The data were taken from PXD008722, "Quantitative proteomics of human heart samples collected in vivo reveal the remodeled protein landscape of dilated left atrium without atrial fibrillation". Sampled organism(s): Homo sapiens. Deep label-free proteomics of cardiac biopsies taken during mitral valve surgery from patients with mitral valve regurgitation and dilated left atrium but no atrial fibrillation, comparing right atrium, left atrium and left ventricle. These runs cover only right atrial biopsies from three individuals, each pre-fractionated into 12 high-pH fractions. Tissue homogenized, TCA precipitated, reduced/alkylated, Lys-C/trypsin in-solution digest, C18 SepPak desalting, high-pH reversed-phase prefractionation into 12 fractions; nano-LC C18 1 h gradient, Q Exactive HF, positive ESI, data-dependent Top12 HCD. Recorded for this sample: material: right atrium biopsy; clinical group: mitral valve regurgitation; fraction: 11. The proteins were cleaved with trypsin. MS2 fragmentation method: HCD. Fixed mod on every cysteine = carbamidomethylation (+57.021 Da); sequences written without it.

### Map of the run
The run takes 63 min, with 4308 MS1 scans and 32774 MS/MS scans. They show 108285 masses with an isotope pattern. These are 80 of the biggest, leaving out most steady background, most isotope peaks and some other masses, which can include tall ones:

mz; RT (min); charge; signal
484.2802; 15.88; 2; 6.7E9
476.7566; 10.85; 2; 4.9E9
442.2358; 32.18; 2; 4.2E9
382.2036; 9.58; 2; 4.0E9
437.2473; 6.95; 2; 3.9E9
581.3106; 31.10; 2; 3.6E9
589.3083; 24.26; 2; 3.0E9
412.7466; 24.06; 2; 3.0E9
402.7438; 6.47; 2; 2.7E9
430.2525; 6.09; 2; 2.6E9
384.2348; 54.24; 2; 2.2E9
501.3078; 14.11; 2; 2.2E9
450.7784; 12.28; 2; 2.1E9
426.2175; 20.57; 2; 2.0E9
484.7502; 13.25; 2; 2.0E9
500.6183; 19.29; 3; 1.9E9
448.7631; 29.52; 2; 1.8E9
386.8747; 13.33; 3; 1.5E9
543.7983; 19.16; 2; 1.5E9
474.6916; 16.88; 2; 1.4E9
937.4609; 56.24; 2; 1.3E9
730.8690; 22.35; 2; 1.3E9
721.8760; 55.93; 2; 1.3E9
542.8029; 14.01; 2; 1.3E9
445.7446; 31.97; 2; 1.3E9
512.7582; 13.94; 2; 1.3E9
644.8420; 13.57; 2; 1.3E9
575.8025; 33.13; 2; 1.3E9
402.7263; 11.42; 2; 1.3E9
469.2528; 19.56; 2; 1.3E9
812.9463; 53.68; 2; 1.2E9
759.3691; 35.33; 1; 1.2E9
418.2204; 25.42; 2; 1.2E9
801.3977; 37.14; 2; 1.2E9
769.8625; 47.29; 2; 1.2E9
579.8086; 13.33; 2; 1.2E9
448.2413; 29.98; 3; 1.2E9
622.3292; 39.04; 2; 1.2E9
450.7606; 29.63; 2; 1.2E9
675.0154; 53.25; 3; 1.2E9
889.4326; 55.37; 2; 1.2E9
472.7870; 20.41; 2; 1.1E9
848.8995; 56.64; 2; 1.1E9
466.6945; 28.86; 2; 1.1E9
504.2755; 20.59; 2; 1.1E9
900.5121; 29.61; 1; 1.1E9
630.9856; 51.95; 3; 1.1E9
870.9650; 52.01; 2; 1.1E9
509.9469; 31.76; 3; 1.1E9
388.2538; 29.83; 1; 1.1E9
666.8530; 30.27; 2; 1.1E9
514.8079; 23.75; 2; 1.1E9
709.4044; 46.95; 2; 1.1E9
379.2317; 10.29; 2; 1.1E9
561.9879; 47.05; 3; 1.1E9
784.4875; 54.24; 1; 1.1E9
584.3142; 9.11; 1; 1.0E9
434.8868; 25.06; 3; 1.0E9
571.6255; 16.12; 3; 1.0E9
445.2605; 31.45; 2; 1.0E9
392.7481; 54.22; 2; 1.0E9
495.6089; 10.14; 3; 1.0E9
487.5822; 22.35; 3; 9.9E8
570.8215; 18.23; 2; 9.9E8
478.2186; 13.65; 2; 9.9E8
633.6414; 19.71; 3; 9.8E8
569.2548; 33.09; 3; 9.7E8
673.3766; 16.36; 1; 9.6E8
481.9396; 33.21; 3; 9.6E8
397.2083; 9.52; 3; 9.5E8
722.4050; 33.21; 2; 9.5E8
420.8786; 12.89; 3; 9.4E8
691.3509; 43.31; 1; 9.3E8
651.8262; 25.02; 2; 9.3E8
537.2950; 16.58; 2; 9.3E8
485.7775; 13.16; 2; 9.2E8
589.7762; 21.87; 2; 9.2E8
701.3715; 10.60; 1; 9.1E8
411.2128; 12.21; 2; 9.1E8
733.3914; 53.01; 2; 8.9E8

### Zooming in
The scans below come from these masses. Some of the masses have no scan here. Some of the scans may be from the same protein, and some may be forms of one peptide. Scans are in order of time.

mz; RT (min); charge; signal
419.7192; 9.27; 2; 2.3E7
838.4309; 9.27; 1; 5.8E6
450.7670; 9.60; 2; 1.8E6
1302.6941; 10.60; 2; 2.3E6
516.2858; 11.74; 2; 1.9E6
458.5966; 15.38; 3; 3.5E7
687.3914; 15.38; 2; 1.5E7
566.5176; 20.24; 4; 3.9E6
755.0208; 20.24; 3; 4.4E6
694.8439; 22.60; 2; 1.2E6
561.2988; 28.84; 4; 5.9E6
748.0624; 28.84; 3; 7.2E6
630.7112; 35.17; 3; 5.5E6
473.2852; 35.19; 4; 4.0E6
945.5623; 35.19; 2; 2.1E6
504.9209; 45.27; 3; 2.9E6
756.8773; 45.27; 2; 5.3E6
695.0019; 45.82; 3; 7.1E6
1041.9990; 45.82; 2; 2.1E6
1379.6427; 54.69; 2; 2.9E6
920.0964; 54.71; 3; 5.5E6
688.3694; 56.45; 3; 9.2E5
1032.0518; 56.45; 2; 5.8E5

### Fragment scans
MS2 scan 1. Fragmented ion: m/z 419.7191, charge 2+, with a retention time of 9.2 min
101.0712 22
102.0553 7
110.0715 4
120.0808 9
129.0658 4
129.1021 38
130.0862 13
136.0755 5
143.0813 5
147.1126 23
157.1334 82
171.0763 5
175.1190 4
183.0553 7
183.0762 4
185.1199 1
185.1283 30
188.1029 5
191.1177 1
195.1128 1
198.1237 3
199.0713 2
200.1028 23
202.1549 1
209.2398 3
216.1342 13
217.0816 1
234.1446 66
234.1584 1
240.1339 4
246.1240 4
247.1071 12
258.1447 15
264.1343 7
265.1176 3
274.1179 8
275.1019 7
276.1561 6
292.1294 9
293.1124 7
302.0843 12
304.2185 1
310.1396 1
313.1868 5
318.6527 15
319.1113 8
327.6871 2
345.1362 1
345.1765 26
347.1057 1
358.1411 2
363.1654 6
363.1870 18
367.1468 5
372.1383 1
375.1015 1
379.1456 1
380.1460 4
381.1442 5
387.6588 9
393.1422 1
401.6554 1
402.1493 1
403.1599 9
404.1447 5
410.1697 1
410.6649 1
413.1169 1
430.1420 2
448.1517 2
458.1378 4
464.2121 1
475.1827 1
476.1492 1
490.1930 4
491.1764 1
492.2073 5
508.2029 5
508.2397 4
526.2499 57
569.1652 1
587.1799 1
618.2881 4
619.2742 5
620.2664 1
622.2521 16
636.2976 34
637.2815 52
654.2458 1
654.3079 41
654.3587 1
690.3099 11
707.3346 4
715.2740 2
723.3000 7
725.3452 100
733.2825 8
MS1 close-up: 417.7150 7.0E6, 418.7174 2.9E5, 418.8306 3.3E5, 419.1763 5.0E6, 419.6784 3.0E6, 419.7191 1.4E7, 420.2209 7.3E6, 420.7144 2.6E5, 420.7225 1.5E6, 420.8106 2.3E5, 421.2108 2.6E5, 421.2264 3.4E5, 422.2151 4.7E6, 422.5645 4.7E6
Candidates, best first:
1. LAQYESK (95%)
Source protein: Elongation factor 1-beta (EEF1B2, P24534)
Identified fragments:
147.1126  y1
234.1446  y2
363.1870  y3
526.2499  y4
654.3079  y5
725.3452  y6
185.1283  b2
313.1868  b3
129.1021  y1-H2O
130.0862  y1-NH3
216.1342  y2-H2O
345.1765  y3-H2O
508.2397  y4-H2O
636.2976  y5-H2O
637.2815  y5-NH3
318.6527  y5-H2O++
707.3346  y6-H2O
157.1334  a2
199.0713  internal-ES-H2O
200.1028  internal-AQ
217.0816  internal-ES
264.1343  internal-QY-CO
265.1176  internal-YE-CO
275.1019  internal-YE-H2O
292.1294  internal-QY
293.1124  internal-YE
363.1654  internal-AQY
380.1460  internal-YES
492.2073  internal-AQYE
508.2029  internal-QYES
101.0712  Q immonium
102.0553  E immonium
136.0755  Y immonium

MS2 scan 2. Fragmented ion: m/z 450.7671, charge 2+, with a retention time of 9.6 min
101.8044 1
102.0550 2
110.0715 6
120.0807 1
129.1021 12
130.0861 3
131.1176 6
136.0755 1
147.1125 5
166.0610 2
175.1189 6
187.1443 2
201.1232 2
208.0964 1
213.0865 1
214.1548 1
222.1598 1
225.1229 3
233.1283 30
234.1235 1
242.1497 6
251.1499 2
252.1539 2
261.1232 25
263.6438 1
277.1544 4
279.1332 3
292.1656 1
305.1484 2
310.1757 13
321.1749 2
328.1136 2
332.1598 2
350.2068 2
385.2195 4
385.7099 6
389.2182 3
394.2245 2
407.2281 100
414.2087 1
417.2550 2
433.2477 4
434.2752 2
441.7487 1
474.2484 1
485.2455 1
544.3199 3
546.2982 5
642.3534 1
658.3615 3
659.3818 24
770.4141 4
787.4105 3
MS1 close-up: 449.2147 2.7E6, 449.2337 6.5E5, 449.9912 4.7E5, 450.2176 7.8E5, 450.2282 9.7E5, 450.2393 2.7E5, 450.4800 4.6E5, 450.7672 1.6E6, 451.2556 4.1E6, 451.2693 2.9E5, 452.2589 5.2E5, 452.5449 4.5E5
Candidates, best first:
1. LQLENKR (98%)
Source protein: Protein Hook homolog 2 (HOOK2, Q96ED9)
Identified fragments:
175.1189  y1
417.2550  y3
546.2982  y4
659.3818  y5
394.2245  y6++
242.1497  b2
642.3534  y5-NH3
770.4141  y6-NH3
385.2195  y6-H2O++
385.7099  y6-NH3++
225.1229  b2-NH3
214.1548  a2
102.0550  E immonium

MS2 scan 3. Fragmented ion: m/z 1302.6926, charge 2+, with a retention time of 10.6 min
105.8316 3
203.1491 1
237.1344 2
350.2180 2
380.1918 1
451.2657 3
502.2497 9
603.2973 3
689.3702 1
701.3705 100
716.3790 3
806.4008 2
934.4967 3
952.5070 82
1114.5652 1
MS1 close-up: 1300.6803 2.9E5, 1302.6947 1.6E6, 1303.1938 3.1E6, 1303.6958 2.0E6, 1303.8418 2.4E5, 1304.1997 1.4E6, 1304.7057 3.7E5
Candidates, best first: unassigned

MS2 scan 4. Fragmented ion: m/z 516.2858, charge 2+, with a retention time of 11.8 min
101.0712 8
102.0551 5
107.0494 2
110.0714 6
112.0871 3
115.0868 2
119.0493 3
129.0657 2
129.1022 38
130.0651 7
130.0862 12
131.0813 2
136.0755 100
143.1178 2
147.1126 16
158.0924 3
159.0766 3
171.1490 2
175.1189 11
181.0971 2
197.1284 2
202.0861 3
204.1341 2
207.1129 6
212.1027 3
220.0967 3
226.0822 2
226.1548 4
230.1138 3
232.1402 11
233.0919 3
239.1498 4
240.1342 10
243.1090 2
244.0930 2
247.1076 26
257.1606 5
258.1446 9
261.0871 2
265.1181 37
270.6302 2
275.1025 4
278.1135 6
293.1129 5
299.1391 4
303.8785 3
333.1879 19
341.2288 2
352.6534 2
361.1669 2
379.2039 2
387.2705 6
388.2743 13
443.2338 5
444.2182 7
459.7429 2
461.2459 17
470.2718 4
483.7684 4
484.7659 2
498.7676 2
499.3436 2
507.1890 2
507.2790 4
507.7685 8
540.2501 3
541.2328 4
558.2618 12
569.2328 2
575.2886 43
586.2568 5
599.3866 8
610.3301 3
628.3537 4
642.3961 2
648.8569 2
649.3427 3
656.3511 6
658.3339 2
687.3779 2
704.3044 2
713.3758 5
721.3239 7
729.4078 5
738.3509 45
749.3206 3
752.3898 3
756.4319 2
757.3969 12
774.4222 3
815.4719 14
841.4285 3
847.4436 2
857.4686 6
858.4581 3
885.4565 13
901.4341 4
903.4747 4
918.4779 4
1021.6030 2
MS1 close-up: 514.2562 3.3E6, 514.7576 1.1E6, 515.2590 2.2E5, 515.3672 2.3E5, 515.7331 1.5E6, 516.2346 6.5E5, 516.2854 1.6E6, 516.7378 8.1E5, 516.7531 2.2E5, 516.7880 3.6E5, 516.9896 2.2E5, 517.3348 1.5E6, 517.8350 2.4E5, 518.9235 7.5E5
Candidates, best first:
1. IAREWTQK (85%)
Source protein: Ubiquitin-conjugating enzyme E2 D2 (UBE2D2, P62837) (or a close relative)
Identified fragments:
147.1126  y1
847.4436  y6
918.4779  y7
459.7429  y7++
341.2288  b3
470.2718  b4
656.3511  b5
757.3969  b6
379.2039  b6++
885.4565  b7
443.2338  b7++
129.1022  y1-H2O
130.0862  y1-NH3
257.1606  y2-H2O
258.1446  y2-NH3
628.3537  a5
729.4078  a6
507.2790  precursor-H2O++
507.7685  precursor-NH3++
101.0712  Q immonium
102.0551  E immonium
112.0871  R-NH3 immonium

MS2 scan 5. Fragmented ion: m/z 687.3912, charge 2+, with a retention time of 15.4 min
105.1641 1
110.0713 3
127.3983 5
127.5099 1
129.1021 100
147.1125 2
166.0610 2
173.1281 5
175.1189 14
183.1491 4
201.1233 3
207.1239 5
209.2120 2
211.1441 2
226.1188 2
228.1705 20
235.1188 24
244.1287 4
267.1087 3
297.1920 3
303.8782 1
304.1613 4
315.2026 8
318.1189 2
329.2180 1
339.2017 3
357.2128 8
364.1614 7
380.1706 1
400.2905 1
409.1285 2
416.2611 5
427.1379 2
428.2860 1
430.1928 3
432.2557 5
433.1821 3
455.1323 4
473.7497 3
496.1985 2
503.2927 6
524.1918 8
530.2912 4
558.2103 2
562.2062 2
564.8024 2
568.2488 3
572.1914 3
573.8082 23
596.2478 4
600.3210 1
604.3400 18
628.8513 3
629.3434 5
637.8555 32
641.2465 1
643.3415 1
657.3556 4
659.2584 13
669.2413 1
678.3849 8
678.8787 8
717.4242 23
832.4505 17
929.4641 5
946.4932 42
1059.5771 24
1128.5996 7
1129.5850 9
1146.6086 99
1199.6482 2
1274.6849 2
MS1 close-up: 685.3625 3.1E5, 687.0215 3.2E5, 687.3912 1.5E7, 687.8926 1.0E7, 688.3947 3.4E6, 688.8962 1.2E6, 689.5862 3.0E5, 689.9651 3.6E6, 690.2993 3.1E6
Candidates, best first:
1. VKSLNDITAKER (99%)
Source protein: ATP synthase peripheral stalk subunit OSCP, mitochondrial (ATP5PO, P48047)
Identified fragments:
175.1189  y1
304.1613  y2
432.2557  y3
503.2927  y4
604.3400  y5
717.4242  y6
832.4505  y7
946.4932  y8
473.7497  y8++
1059.5771  y9
530.2912  y9++
1146.6086  y10
573.8082  y10++
637.8555  y11++
228.1705  b2
315.2026  b3
428.2860  b4
657.3556  b6
929.4641  y8-NH3
1128.5996  y10-H2O
1129.5850  y10-NH3
564.8024  y10-H2O++
628.8513  y11-H2O++
629.3434  y11-NH3++
211.1441  b2-NH3
297.1920  b3-H2O
400.2905  a4
678.3849  precursor-H2O++
678.8787  precursor-NH3++
173.1281  internal-SL-CO
201.1233  internal-SL
329.2180  internal-KSL
430.1928  internal-SLND

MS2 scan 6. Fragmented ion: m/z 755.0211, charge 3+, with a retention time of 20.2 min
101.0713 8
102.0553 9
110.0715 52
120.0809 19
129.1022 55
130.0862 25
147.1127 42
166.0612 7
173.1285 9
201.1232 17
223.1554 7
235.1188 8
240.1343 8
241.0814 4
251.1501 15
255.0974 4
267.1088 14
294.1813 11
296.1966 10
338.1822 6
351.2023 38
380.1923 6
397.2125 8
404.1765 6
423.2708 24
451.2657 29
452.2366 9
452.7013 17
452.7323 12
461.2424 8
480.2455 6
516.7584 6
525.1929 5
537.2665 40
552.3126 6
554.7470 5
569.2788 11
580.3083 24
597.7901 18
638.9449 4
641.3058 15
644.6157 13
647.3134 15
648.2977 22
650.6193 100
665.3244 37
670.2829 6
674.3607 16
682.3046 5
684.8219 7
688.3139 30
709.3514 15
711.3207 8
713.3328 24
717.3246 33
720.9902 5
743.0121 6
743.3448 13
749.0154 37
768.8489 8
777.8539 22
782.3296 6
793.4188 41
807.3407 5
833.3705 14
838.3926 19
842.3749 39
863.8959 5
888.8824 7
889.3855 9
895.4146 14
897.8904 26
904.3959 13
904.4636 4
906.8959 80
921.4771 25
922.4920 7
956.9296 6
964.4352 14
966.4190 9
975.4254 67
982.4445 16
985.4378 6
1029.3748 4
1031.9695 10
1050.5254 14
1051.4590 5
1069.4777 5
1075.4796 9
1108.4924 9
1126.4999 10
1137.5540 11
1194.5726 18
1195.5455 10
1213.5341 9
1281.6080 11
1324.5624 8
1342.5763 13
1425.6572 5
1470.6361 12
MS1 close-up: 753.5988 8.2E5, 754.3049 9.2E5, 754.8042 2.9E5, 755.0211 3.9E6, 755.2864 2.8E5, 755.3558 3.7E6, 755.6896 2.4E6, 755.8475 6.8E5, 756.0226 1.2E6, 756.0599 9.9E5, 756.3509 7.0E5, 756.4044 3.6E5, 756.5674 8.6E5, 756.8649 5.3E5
Candidates, best first:
1. LSLHEEEGSSGSEQKQGEGFK (99%)
Source protein: Ankyrin-3 (ANK3, Q12955)
Identified fragments:
147.1127  y1
294.1813  y2
351.2023  y3
480.2455  y4
537.2665  y5
665.3244  y6
793.4188  y7
397.2125  y7++
921.4771  y8
461.2424  y8++
1050.5254  y9
1137.5540  y10
569.2788  y10++
1194.5726  y11
597.7901  y11++
1281.6080  y12
641.3058  y12++
684.8219  y13++
1425.6572  y14
713.3328  y14++
777.8539  y15++
842.3749  y16++
906.8959  y17++
975.4254  y18++
650.6193  y18+++
1031.9695  y19++
688.3139  y19+++
1075.4796  y20++
717.3246  y20+++
201.1232  b2
451.2657  b4
580.3083  b5
709.3514  b6
838.3926  b7
895.4146  b8
982.4445  b9
1069.4777  b10
1126.4999  b11
1213.5341  b12
1342.5763  b13
1470.6361  b14
863.8959  b16++
956.9296  b18++
985.4378  b19++
129.1022  y1-H2O
130.0862  y1-NH3
647.3134  y6-H2O
648.2977  y6-NH3
452.2366  y8-H2O++
452.7323  y8-NH3++
516.7584  y9-H2O++
768.8489  y15-H2O++
833.3705  y16-H2O++
897.8904  y17-H2O++
966.4190  y18-H2O++
296.1966  b3-H2O
964.4352  b9-H2O
1051.4590  b10-H2O
1108.4924  b11-H2O
554.7470  b11-H2O++
1324.5624  b13-H2O
173.1285  a2
423.2708  a4
552.3126  a5
749.0154  precursor-H2O+++
223.1554  internal-LH-CO
251.1501  internal-LH
267.1088  internal-HE
338.1822  internal-SLH
380.1923  internal-LHE
525.1929  internal-HEEE
101.0713  Q immonium
102.0553  E immonium
110.0715  H immonium
120.0809  F immonium

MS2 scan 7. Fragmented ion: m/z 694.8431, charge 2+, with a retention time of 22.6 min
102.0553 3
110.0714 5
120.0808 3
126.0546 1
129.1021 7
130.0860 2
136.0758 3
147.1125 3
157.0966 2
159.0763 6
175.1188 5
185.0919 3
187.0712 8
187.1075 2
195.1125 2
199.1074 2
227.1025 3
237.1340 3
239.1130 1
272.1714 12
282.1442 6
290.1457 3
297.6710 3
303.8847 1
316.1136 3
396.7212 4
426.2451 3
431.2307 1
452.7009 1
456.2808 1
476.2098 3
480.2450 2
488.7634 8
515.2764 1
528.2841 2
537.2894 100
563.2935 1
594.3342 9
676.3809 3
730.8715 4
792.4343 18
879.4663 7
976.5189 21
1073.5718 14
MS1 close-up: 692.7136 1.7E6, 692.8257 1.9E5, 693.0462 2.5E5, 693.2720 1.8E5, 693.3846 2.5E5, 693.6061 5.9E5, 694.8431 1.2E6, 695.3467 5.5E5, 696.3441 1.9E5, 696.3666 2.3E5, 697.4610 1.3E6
Candidates, best first:
1. DAEPPSPTPAGPPR (99%)
Source protein: Adenylate cyclase type 6 (ADCY6, O43306)
Identified fragments:
175.1188  y1
272.1714  y2
426.2451  y4
594.3342  y6
792.4343  y8
396.7212  y8++
879.4663  y9
976.5189  y10
488.7634  y10++
1073.5718  y11
537.2894  y11++
187.0712  b2
316.1136  b3
431.2307  y9-H2O++
480.2450  y10-NH3++
528.2841  y11-H2O++
159.0763  a2
157.0966  internal-PS-CO
185.0919  internal-PS
195.1125  internal-PP
199.1074  internal-PT
227.1025  internal-EP
282.1442  internal-PPS
102.0553  E immonium

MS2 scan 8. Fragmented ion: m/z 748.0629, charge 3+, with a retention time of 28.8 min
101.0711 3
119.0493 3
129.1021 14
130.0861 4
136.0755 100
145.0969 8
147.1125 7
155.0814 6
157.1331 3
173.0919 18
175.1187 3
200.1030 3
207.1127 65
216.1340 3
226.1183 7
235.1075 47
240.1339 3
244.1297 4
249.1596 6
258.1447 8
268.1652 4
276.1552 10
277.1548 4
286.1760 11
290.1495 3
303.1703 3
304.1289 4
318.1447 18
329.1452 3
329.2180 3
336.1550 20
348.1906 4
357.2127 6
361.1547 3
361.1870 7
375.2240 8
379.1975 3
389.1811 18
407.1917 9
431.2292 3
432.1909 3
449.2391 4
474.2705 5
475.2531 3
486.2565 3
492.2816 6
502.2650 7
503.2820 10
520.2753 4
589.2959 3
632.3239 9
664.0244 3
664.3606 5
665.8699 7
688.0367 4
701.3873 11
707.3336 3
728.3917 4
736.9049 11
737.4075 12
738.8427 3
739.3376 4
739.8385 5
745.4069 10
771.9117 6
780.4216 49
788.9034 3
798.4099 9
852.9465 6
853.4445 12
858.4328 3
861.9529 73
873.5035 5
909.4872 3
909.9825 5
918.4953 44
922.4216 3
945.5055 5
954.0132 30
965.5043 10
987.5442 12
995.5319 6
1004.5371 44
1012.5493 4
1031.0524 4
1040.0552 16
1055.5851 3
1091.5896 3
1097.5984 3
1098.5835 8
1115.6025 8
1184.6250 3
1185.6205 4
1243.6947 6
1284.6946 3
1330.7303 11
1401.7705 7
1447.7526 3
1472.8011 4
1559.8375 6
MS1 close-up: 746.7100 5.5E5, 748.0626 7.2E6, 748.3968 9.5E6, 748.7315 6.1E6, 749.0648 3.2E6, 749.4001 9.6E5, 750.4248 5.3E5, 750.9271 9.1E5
Candidates, best first:
1. YATALYSAASKQNKLEQVEK (99%)
Source protein: ATP synthase peripheral stalk subunit OSCP, mitochondrial (ATP5PO, P48047)
Identified fragments:
147.1125  y1
276.1552  y2
375.2240  y3
503.2820  y4
632.3239  y5
745.4069  y6
873.5035  y7
987.5442  y8
1115.6025  y9
1243.6947  y10
1330.7303  y11
665.8699  y11++
1401.7705  y12
701.3873  y12++
1472.8011  y13
736.9049  y13++
1559.8375  y14
780.4216  y14++
861.9529  y15++
918.4953  y16++
954.0132  y17++
1004.5371  y18++
1040.0552  y19++
235.1075  b2
336.1550  b3
407.1917  b4
520.2753  b5
129.1021  y1-H2O
130.0861  y1-NH3
258.1447  y2-H2O
357.2127  y3-H2O
486.2565  y4-NH3
1097.5984  y9-H2O
1098.5835  y9-NH3
771.9117  y14-NH3++
852.9465  y15-H2O++
853.4445  y15-NH3++
909.4872  y16-H2O++
909.9825  y16-NH3++
945.5055  y17-NH3++
995.5319  y18-H2O++
1031.0524  y19-H2O++
318.1447  b3-H2O
389.1811  b4-H2O
502.2650  b5-H2O
207.1127  a2
379.1975  a4
492.2816  a5
145.0969  internal-AT-CO
155.0814  internal-AT-H2O
173.0919  internal-AT
216.1340  internal-SK
226.1183  internal-ATA-H2O
244.1297  internal-ATA
249.1596  internal-LY-CO
268.1652  internal-TAL-H2O
277.1548  internal-LY
286.1760  internal-TAL
348.1906  internal-ALY
449.2391  internal-TALY
101.0711  Q immonium
136.0755  Y immonium
737.4075  y13++ isotope

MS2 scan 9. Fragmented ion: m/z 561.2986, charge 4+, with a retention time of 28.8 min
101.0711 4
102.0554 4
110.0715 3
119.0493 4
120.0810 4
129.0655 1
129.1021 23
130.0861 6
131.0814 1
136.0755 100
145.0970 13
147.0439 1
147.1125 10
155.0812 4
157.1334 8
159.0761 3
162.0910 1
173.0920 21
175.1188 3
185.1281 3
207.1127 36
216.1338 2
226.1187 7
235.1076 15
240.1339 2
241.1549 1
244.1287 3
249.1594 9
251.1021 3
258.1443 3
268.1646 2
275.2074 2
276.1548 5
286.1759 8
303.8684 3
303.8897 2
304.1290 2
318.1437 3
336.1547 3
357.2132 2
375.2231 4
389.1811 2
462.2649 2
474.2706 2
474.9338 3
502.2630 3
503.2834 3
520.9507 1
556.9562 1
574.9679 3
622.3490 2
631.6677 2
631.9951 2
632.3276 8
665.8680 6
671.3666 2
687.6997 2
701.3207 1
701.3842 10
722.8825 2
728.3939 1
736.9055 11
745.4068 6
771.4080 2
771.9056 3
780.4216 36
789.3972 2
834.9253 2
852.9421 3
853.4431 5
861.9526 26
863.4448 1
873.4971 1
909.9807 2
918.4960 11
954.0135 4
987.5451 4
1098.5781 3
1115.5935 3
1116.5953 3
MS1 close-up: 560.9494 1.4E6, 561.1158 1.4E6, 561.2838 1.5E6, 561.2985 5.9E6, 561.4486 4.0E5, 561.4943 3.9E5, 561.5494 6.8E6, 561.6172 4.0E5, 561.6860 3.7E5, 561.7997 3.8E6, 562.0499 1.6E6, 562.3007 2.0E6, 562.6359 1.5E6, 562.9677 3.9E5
Same neutral mass as scan 8, in a different charge state and at about the same time. Recurring here: that scan's y9, y11++, y12++, y13++, y14++, y15++, y16++ and y17++.
Candidates, best first:
1. YATALYSAASKQNKLEQVEK (99%)
Source protein: ATP synthase peripheral stalk subunit OSCP, mitochondrial (ATP5PO, P48047)
Identified fragments:
147.1125  y1
276.1548  y2
375.2231  y3
503.2834  y4
632.3276  y5
745.4068  y6
873.4971  y7
987.5451  y8
1115.5935  y9
622.3490  y10++
665.8680  y11++
701.3842  y12++
736.9055  y13++
780.4216  y14++
861.9526  y15++
574.9679  y15+++
918.4960  y16++
954.0135  y17++
235.1076  b2
336.1547  b3
129.1021  y1-H2O
130.0861  y1-NH3
258.1443  y2-H2O
357.2132  y3-H2O
1098.5781  y9-NH3
771.9056  y14-NH3++
852.9421  y15-H2O++
853.4431  y15-NH3++
909.9807  y16-NH3++
318.1437  b3-H2O
389.1811  b4-H2O
502.2630  b5-H2O
207.1127  a2
131.0814  internal-SA-CO
145.0970  internal-AT-CO
155.0812  internal-AT-H2O
157.1334  internal-AL-CO
159.0761  internal-SA
173.0920  internal-AT
185.1281  internal-AL
216.1338  internal-SK
226.1187  internal-ATA-H2O
244.1287  internal-ATA
251.1021  internal-YS
268.1646  internal-TAL-H2O
286.1759  internal-TAL
101.0711  Q immonium
102.0554  E immonium
136.0755  Y immonium
1116.5953  y9 isotope

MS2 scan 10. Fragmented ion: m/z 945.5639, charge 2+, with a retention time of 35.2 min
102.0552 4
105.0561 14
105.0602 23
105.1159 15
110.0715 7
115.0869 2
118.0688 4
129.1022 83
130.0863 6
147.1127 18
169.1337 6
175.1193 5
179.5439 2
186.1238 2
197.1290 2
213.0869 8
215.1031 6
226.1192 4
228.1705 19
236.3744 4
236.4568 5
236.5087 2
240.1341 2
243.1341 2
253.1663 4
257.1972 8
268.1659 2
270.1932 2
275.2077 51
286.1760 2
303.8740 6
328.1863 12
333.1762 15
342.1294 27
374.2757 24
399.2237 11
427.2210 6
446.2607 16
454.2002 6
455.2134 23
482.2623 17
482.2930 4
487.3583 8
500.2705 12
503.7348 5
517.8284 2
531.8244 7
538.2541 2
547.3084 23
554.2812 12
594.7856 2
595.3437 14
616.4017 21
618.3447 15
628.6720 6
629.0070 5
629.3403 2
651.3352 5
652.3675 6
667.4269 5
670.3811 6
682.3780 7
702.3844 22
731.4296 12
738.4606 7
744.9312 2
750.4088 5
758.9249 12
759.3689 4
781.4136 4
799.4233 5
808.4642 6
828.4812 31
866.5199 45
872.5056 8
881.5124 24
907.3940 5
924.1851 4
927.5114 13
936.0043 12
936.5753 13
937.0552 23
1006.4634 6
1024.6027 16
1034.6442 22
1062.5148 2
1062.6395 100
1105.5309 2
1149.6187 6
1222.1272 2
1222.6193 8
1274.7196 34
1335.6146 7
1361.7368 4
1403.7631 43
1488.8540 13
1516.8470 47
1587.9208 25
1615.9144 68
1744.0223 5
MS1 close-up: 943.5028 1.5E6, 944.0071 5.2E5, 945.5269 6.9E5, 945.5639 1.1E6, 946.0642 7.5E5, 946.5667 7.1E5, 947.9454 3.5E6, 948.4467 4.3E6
Candidates, best first:
1. IRVGLQAQPVPDEIVKK (99%)
Source protein: Ankyrin-3 (ANK3, Q12955)
Identified fragments:
147.1127  y1
275.2077  y2
374.2757  y3
487.3583  y4
616.4017  y5
731.4296  y6
828.4812  y7
1024.6027  y9
270.1932  b2
667.4269  b6
738.4606  b7
866.5199  b8
482.2930  b9++
1062.6395  b10
531.8244  b10++
1274.7196  b12
1403.7631  b13
702.3844  b13++
1516.8470  b14
758.9249  b14++
1615.9144  b15
808.4642  b15++
1744.0223  b16
872.5056  b16++
129.1022  y1-H2O
130.0863  y1-NH3
257.1972  y2-H2O
253.1663  b2-NH3
750.4088  b14-NH3++
1034.6442  a10
1488.8540  a14
1587.9208  a15
937.0552  precursor-NH3++
169.1337  internal-PV-CO
197.1290  internal-PV
213.0869  internal-PD
226.1192  internal-QP
228.1705  internal-VK
243.1341  internal-EI
342.1294  internal-PDE
455.2134  internal-PDEI
538.2541  internal-PVPDE
554.2812  internal-PDEIV
651.3352  internal-PVPDEI
682.3780  internal-PDEIVK
102.0552  E immonium

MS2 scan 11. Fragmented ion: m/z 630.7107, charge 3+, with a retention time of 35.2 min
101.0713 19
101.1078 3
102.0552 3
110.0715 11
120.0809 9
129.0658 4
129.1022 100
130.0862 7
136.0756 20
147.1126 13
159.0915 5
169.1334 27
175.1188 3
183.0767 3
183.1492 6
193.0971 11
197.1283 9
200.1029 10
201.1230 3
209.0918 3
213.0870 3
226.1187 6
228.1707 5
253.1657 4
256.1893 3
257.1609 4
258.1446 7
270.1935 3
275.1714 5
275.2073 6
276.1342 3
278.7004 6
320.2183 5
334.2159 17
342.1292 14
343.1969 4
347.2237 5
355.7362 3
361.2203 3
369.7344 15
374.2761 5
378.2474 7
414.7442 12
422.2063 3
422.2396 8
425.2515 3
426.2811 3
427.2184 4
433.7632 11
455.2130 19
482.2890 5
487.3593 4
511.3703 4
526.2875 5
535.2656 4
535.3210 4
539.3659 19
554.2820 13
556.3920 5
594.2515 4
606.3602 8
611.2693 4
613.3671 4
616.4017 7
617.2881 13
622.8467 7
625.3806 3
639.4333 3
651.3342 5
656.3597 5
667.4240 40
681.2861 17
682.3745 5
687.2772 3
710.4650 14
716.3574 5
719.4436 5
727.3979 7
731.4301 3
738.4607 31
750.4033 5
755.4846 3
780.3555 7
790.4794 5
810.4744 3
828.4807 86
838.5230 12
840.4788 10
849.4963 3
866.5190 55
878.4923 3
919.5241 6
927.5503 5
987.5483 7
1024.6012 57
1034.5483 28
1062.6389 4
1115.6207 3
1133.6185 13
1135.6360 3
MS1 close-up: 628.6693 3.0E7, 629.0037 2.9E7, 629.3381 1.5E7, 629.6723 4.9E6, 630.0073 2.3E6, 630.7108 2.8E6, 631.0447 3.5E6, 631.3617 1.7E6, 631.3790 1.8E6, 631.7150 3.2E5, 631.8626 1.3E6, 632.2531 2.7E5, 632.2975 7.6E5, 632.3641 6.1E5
The same neutral mass as scan 10, at another charge and at about the same time. Shared peaks include that scan's y1, y2, y3, y4, y5, y6, y7 and y9.
Candidates, best first:
1. IRVGLQAQPVPDEIVKK (99%)
Source protein: Ankyrin-3 (ANK3, Q12955)
Identified fragments:
147.1126  y1
275.2073  y2
374.2761  y3
487.3593  y4
616.4017  y5
731.4301  y6
828.4807  y7
414.7442  y7++
927.5503  y8
1024.6012  y9
270.1935  b2
426.2811  b4
539.3659  b5
667.4240  b6
334.2159  b6++
738.4607  b7
369.7344  b7++
866.5190  b8
433.7632  b8++
482.2890  b9++
1062.6389  b10
129.1022  y1-H2O
130.0862  y1-NH3
810.4744  y7-H2O
1135.6360  y10-NH3
253.1657  b2-NH3
361.2203  b7-NH3++
849.4963  b8-NH3
425.2515  b8-NH3++
511.3703  a5
639.4333  a6
710.4650  a7
838.5230  a8
169.1334  internal-PV-CO
197.1283  internal-PV
200.1029  internal-QA
213.0870  internal-PD
226.1187  internal-QP
228.1707  internal-VK
342.1292  internal-PDE
422.2396  internal-QPVP
455.2130  internal-PDEI
554.2820  internal-PDEIV
651.3342  internal-PVPDEI
682.3745  internal-PDEIVK
101.0713  Q immonium
101.1078  K immonium
102.0552  E immonium
Probably mixed in: GYKWAEYHADIYDKVSGDM(+15.99)QK [z=4] - y2 275.1714, y3 422.2063, b4 535.2656, y5 594.2515, y6 681.2861, y7 780.3555

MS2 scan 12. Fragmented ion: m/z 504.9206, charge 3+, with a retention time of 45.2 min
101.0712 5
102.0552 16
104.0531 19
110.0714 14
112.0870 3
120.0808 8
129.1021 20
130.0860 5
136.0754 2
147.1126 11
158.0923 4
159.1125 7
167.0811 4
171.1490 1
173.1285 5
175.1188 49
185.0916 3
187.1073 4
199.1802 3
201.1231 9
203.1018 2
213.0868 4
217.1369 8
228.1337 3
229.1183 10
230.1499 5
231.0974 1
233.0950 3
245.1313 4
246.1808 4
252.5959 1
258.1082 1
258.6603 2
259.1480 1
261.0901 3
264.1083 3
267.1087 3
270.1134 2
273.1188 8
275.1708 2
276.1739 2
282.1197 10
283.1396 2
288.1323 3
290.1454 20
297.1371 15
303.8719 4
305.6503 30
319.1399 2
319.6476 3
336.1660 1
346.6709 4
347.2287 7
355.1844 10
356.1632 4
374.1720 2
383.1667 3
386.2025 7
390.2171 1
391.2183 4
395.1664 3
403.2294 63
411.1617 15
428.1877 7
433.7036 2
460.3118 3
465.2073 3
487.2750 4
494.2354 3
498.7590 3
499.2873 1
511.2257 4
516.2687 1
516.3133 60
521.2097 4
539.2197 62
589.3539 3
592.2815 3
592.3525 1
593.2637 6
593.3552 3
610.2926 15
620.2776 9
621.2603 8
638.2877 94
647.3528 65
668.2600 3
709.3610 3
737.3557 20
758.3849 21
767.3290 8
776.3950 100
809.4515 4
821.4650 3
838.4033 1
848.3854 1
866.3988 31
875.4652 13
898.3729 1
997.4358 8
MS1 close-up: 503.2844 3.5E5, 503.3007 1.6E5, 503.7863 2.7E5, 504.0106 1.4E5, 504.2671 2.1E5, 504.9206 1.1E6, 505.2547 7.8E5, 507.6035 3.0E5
Candidates, best first:
1. SGHEQVVEMLLDR (99%)
Source protein: Ankyrin-3 (ANK3, Q12955)
Identified fragments:
175.1188  y1
290.1454  y2
403.2294  y3
516.3133  y4
258.6603  y4++
647.3528  y5
776.3950  y6
875.4652  y7
282.1197  b3
411.1617  b4
539.2197  b5
270.1134  b5++
638.2877  b6
319.6476  b6++
737.3557  b7
866.3988  b8
433.7036  b8++
997.4358  b9
158.0923  y1-NH3
273.1188  y2-NH3
386.2025  y3-NH3
499.2873  y4-NH3
758.3849  y6-H2O
264.1083  b3-H2O
521.2097  b5-H2O
620.2776  b6-H2O
621.2603  b6-NH3
848.3854  b8-H2O
383.1667  a4
511.2257  a5
610.2926  a6
709.3610  a7
838.4033  a8
201.1231  internal-VE-CO
217.1369  internal-ML-CO
228.1337  internal-QV
229.1183  internal-VE
233.0950  internal-EM-CO
245.1313  internal-ML
258.1082  internal-EQ
261.0901  internal-EM
267.1087  internal-HE
356.1632  internal-EML-H2O
374.1720  internal-EML
395.1664  internal-HEQ
494.2354  internal-HEQV
101.0712  Q immonium
102.0552  E immonium
104.0531  M immonium
110.0714  H immonium
112.0870  R-NH3 immonium

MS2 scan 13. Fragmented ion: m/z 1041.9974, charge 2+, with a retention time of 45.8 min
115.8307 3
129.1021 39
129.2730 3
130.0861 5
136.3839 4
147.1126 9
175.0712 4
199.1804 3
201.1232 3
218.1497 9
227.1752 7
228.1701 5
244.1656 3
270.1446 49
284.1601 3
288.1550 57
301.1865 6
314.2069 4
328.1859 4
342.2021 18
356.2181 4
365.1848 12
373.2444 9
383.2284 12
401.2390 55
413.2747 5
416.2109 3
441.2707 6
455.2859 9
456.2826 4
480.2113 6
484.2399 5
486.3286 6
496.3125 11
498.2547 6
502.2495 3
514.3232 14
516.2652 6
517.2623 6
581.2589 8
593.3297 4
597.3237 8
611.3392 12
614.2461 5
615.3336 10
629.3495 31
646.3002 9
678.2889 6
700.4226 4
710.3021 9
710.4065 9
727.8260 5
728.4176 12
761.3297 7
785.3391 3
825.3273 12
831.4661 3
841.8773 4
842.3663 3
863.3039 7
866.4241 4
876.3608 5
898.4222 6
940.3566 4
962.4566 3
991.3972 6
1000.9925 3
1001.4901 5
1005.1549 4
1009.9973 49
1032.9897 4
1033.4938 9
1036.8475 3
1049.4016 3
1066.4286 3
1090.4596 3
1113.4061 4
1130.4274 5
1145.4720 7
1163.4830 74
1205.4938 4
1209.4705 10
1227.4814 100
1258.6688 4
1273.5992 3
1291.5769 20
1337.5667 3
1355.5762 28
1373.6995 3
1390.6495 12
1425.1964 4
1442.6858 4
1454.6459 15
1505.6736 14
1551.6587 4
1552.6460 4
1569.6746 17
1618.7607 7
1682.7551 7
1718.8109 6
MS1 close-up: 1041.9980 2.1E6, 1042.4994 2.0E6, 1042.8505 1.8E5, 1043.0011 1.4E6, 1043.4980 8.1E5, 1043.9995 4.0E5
Candidates, best first:
1. SSILLDVKPW(+3.99)DDETDM(+15.99)AK (90%)
Source protein: Elongation factor 1-beta (EEF1B2, P24534)
Identified fragments:
147.1126  y1
218.1497  y2
365.1848  y3
480.2113  y4
581.2589  y5
710.3021  y6
825.3273  y7
940.3566  y8
1130.4274  y9
1227.4814  y10
614.2461  y10++
1355.5762  y11
678.2889  y11++
1454.6459  y12
727.8260  y12++
1569.6746  y13
785.3391  y13++
1682.7551  y14
841.8773  y14++
898.4222  y15++
175.0712  b2
288.1550  b3
401.2390  b4
514.3232  b5
629.3495  b6
728.4176  b7
1258.6688  b11
1373.6995  b12
1718.8109  b15
129.1021  y1-H2O
130.0861  y1-NH3
201.1232  y2-NH3
301.1865  y3-CH4SO
416.2109  y4-CH4SO
517.2623  y5-CH4SO
646.3002  y6-CH4SO
761.3297  y7-CH4SO
876.3608  y8-CH4SO
1066.4286  y9-CH4SO
1113.4061  y9-NH3
1163.4830  y10-CH4SO
1209.4705  y10-H2O
1291.5769  y11-CH4SO
1337.5667  y11-H2O
1390.6495  y12-CH4SO
1505.6736  y13-CH4SO
1551.6587  y13-H2O
1552.6460  y13-NH3
1618.7607  y14-CH4SO
866.4241  y15-CH4SO++
270.1446  b3-H2O
383.2284  b4-H2O
496.3125  b5-H2O
611.3392  b6-H2O
710.4065  b7-H2O
373.2444  a4
486.3286  a5
700.4226  a7
1009.9973  precursor-CH4SO++
1032.9897  precursor-H2O++
199.1804  internal-IL-CO
227.1752  internal-IL
228.1701  internal-VK
314.2069  internal-SIL
328.1859  internal-LDV
342.2021  internal-LLD
441.2707  internal-LLDV
455.2859  internal-ILLD
456.2826  internal-LDVK
1033.4938  precursor-H2O++ isotope

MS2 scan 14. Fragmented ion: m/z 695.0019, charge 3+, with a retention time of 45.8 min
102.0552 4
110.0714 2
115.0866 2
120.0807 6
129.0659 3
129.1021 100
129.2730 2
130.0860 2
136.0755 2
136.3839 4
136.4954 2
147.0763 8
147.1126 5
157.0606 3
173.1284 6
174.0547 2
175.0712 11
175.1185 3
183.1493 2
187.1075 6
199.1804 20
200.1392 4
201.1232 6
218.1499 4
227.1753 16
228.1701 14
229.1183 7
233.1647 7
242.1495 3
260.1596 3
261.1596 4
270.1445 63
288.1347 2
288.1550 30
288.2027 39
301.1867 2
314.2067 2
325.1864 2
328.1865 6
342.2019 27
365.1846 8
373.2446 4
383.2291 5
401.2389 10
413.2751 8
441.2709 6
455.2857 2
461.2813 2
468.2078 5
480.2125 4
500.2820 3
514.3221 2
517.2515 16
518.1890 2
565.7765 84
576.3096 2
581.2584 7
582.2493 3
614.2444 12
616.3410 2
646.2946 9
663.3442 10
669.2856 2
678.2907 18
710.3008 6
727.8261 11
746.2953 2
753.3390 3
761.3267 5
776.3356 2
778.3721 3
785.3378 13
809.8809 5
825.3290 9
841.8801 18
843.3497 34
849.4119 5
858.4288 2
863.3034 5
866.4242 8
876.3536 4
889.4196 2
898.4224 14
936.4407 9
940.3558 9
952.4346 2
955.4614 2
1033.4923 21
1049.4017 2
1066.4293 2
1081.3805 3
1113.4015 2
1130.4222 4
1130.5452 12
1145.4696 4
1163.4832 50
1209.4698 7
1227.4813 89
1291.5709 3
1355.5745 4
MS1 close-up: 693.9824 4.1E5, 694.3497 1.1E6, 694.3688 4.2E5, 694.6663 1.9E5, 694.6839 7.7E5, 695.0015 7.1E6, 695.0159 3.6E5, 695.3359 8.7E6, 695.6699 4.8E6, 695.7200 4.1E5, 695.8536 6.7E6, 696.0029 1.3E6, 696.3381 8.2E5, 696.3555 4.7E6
The same neutral mass as scan 13, in a different charge state and at about the same time. Recurring here: that scan's y10, y10++, y11, y11++, y12++, y13++, y14++ and y15++.
Candidates, best first:
1. SSILLDVKPW(+3.99)DDETDM(+15.99)AK (90%)
Source protein: Elongation factor 1-beta (EEF1B2, P24534)
Identified fragments:
147.1126  y1
218.1499  y2
365.1846  y3
480.2125  y4
581.2584  y5
710.3008  y6
825.3290  y7
940.3558  y8
1130.4222  y9
1227.4813  y10
614.2444  y10++
1355.5745  y11
678.2907  y11++
727.8261  y12++
785.3378  y13++
841.8801  y14++
898.4224  y15++
175.0712  b2
288.1550  b3
401.2389  b4
514.3221  b5
129.1021  y1-H2O
130.0860  y1-NH3
200.1392  y2-H2O
201.1232  y2-NH3
301.1867  y3-CH4SO
761.3267  y7-CH4SO
876.3536  y8-CH4SO
1066.4293  y9-CH4SO
1113.4015  y9-NH3
1163.4832  y10-CH4SO
1209.4698  y10-H2O
582.2493  y10-CH4SO++
1291.5709  y11-CH4SO
646.2946  y11-CH4SO++
669.2856  y11-H2O++
753.3390  y13-CH4SO++
776.3356  y13-H2O++
809.8809  y14-CH4SO++
866.4242  y15-CH4SO++
889.4196  y15-H2O++
157.0606  b2-H2O
270.1445  b3-H2O
383.2291  b4-H2O
147.0763  a2
260.1596  a3
373.2446  a4
314.2067  internal-SIL
328.1865  internal-LDV
342.2019  internal-LLD
441.2709  internal-LLDV
455.2857  internal-ILLD
518.1890  internal-PW(+3.99)DD
102.0552  E immonium

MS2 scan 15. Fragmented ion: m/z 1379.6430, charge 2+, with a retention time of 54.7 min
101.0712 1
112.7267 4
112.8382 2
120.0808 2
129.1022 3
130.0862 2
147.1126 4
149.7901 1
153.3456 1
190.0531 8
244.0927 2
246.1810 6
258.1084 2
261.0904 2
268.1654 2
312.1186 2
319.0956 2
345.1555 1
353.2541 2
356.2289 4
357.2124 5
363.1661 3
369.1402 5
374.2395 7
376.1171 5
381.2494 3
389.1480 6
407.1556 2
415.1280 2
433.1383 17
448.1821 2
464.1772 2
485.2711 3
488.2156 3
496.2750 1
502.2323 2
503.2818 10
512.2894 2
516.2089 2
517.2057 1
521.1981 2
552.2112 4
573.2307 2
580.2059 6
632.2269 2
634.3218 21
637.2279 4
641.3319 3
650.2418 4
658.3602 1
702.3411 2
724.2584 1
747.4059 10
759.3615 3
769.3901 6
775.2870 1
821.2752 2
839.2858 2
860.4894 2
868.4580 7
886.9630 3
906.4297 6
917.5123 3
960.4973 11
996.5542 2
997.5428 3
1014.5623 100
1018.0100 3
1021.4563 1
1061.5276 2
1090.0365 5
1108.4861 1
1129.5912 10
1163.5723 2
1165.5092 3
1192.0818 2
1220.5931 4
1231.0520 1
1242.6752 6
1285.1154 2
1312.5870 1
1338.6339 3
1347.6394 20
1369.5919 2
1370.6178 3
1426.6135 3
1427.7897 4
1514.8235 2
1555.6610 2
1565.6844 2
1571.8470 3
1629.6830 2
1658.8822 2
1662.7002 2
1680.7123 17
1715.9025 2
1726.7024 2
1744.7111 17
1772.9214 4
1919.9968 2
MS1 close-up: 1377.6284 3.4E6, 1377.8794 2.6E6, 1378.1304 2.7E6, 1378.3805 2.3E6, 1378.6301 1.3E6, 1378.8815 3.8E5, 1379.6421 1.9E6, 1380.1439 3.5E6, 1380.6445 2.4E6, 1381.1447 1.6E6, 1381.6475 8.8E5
Candidates, best first:
1. (+42.01)-M(+15.99)EGGFGSDFGGSGSGKLDPGLIMEQVK (99%)
Source protein: Mitochondrial import inner membrane translocase subunit Tim13 (TIMM13, Q9Y5L4)
Identified fragments:
147.1126  y1
246.1810  y2
374.2395  y3
503.2818  y4
634.3218  y5
747.4059  y6
860.4894  y7
917.5123  y8
1014.5623  y9
1129.5912  y10
1242.6752  y11
1427.7897  y13
1514.8235  y14
1571.8470  y15
1658.8822  y16
1715.9025  y17
1772.9214  y18
886.9630  y18++
1919.9968  y19
960.4973  y19++
1018.0100  y20++
1061.5276  y21++
1090.0365  y22++
1163.5723  y23++
1192.0818  y24++
1220.5931  y25++
1285.1154  y26++
190.0531  b1
319.0956  b2
376.1171  b3
433.1383  b4
580.2059  b5
637.2279  b6
724.2584  b7
839.2858  b8
1629.6830  b17
1744.7111  b18
129.1022  y1-H2O
130.0862  y1-NH3
356.2289  y3-H2O
357.2124  y3-NH3
485.2711  y4-H2O
996.5542  y9-H2O
997.5428  y9-NH3
312.1186  b3-CH4SO
369.1402  b4-CH4SO
415.1280  b4-H2O
516.2089  b5-CH4SO
573.2307  b6-CH4SO
775.2870  b8-CH4SO
821.2752  b8-H2O
1565.6844  b17-CH4SO
1680.7123  b18-CH4SO
1726.7024  b18-H2O
552.2112  a5
1347.6394  precursor-CH4SO++
244.0927  internal-EGG
258.1084  internal-EQ
261.0904  internal-ME
268.1654  internal-PGL
381.2494  internal-PGLI
389.1480  internal-MEQ
407.1556  internal-FGSD
488.2156  internal-MEQV
502.2323  internal-IMEQ
512.2894  internal-PGLIM
641.3319  internal-PGLIME
101.0712  Q immonium
120.0808  F immonium

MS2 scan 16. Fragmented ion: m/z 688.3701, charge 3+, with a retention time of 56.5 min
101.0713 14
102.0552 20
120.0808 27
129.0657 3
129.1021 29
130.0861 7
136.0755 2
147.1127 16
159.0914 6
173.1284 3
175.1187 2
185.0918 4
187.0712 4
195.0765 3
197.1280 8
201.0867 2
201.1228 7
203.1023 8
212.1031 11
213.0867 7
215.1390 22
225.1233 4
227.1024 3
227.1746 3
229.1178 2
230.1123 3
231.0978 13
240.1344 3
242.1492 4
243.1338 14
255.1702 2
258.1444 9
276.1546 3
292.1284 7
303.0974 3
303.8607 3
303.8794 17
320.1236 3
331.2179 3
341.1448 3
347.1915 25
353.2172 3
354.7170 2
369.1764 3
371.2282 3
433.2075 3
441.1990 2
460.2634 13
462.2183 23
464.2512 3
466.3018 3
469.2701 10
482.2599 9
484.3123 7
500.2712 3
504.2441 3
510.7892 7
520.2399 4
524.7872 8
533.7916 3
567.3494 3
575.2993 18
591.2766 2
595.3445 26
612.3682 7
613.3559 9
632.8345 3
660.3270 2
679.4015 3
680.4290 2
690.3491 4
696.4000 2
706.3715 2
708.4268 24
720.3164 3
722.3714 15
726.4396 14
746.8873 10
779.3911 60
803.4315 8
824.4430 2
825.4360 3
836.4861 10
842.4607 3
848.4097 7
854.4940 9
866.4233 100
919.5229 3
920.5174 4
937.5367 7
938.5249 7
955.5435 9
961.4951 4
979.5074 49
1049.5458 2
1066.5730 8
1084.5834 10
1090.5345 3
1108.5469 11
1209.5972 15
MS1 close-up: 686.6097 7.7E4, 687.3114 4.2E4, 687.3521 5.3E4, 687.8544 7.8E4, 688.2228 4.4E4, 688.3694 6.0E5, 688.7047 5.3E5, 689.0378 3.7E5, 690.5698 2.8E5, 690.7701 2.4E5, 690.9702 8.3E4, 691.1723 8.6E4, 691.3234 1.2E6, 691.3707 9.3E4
Candidates, best first:
1. ELKELLQTELSGFLDAQ(+0.98)K (99%)
Source protein: Protein S100-A1 (S100A1, P23297)
Identified fragments:
147.1127  y1
276.1546  y2
347.1915  y3
462.2183  y4
575.2993  y5
722.3714  y6
779.3911  y7
866.4233  y8
979.5074  y9
1108.5469  y10
1209.5972  y11
243.1338  b2
371.2282  b3
500.2712  b4
613.3559  b5
726.4396  b6
854.4940  b7
955.5435  b8
1084.5834  b9
129.1021  y1-H2O
130.0861  y1-NH3
258.1444  y2-H2O
848.4097  y8-H2O
961.4951  y9-H2O
1090.5345  y10-H2O
660.3270  y12-H2O++
225.1233  b2-H2O
353.2172  b3-H2O
482.2599  b4-H2O
595.3445  b5-H2O
708.4268  b6-H2O
354.7170  b6-H2O++
836.4861  b7-H2O
937.5367  b8-H2O
938.5249  b8-NH3
469.2701  b8-H2O++
1066.5730  b9-H2O
533.7916  b9-H2O++
102.0552  a1
215.1390  a2
173.1284  internal-LS-CO
187.0712  internal-DA
201.0867  internal-AQ(+0.98)
201.1228  internal-LS
203.1023  internal-TE-CO
212.1031  internal-QT-H2O
213.0867  internal-TE-H2O
227.1746  internal-LL
229.1178  internal-LD
230.1123  internal-QT
231.0978  internal-TE
242.1492  internal-LQ
292.1284  internal-SGF
433.2075  internal-GFLD
484.3123  internal-LKEL
101.0713  Q immonium
120.0808  F immonium

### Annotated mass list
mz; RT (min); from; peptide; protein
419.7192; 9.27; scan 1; LAQYESK; EEF1B2
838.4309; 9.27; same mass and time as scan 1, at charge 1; LAQYESK; EEF1B2
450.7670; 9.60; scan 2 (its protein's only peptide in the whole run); LQLENKR; HOOK2 (rests on one peptide)
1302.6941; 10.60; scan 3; unknown; -
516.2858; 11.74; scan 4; IAREWTQK; UBE2D2 (or a close relative)
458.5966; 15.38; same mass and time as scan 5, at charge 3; VKSLNDITAKER; ATP5PO
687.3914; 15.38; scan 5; VKSLNDITAKER; ATP5PO
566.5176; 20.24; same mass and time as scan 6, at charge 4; LSLHEEEGSSGSEQKQGEGFK; ANK3
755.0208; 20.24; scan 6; LSLHEEEGSSGSEQKQGEGFK; ANK3
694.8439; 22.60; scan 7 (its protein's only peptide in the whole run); DAEPPSPTPAGPPR; ADCY6 (rests on one peptide)
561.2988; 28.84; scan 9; YATALYSAASKQNKLEQVEK; ATP5PO
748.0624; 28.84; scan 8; YATALYSAASKQNKLEQVEK; ATP5PO
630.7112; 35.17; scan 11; IRVGLQAQPVPDEIVKK; ANK3
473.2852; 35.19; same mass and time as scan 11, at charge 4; IRVGLQAQPVPDEIVKK; ANK3
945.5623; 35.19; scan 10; IRVGLQAQPVPDEIVKK; ANK3
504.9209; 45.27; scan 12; SGHEQVVEMLLDR; ANK3
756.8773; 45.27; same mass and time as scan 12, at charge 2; SGHEQVVEMLLDR; ANK3
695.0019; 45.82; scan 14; SSILLDVKPW(+3.99)DDETDM(+15.99)AK; EEF1B2
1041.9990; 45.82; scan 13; SSILLDVKPW(+3.99)DDETDM(+15.99)AK; EEF1B2
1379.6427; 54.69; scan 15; (+42.01)-M(+15.99)EGGFGSDFGGSGSGKLDPGLIMEQVK; TIMM13
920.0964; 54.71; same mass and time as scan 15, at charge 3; (+42.01)-M(+15.99)EGGFGSDFGGSGSGKLDPGLIMEQVK; TIMM13
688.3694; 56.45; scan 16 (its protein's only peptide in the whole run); ELKELLQTELSGFLDAQ(+0.98)K; S100A1 (rests on one peptide)
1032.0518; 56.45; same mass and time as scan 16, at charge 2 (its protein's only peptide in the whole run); ELKELLQTELSGFLDAQ(+0.98)K; S100A1 (rests on one peptide)

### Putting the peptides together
- Scans 1, 13 and 14: 2 peptides of Elongation factor 1-beta (EEF1B2, P24534). These scans cover residues 123-129 and 140-157 of its 225 residues.
- Scans 5, 8 and 9: 2 peptides of ATP synthase peripheral stalk subunit OSCP, mitochondrial (ATP5PO, P48047). These scans cover residues 41-60 and 89-100 of its 213 residues.
- Scans 6, 10, 11 and 12: 3 peptides of Ankyrin-3 (ANK3, Q12955). These scans cover residues 311-323, 1175-1191 and 4341-4361 of its 4377 residues.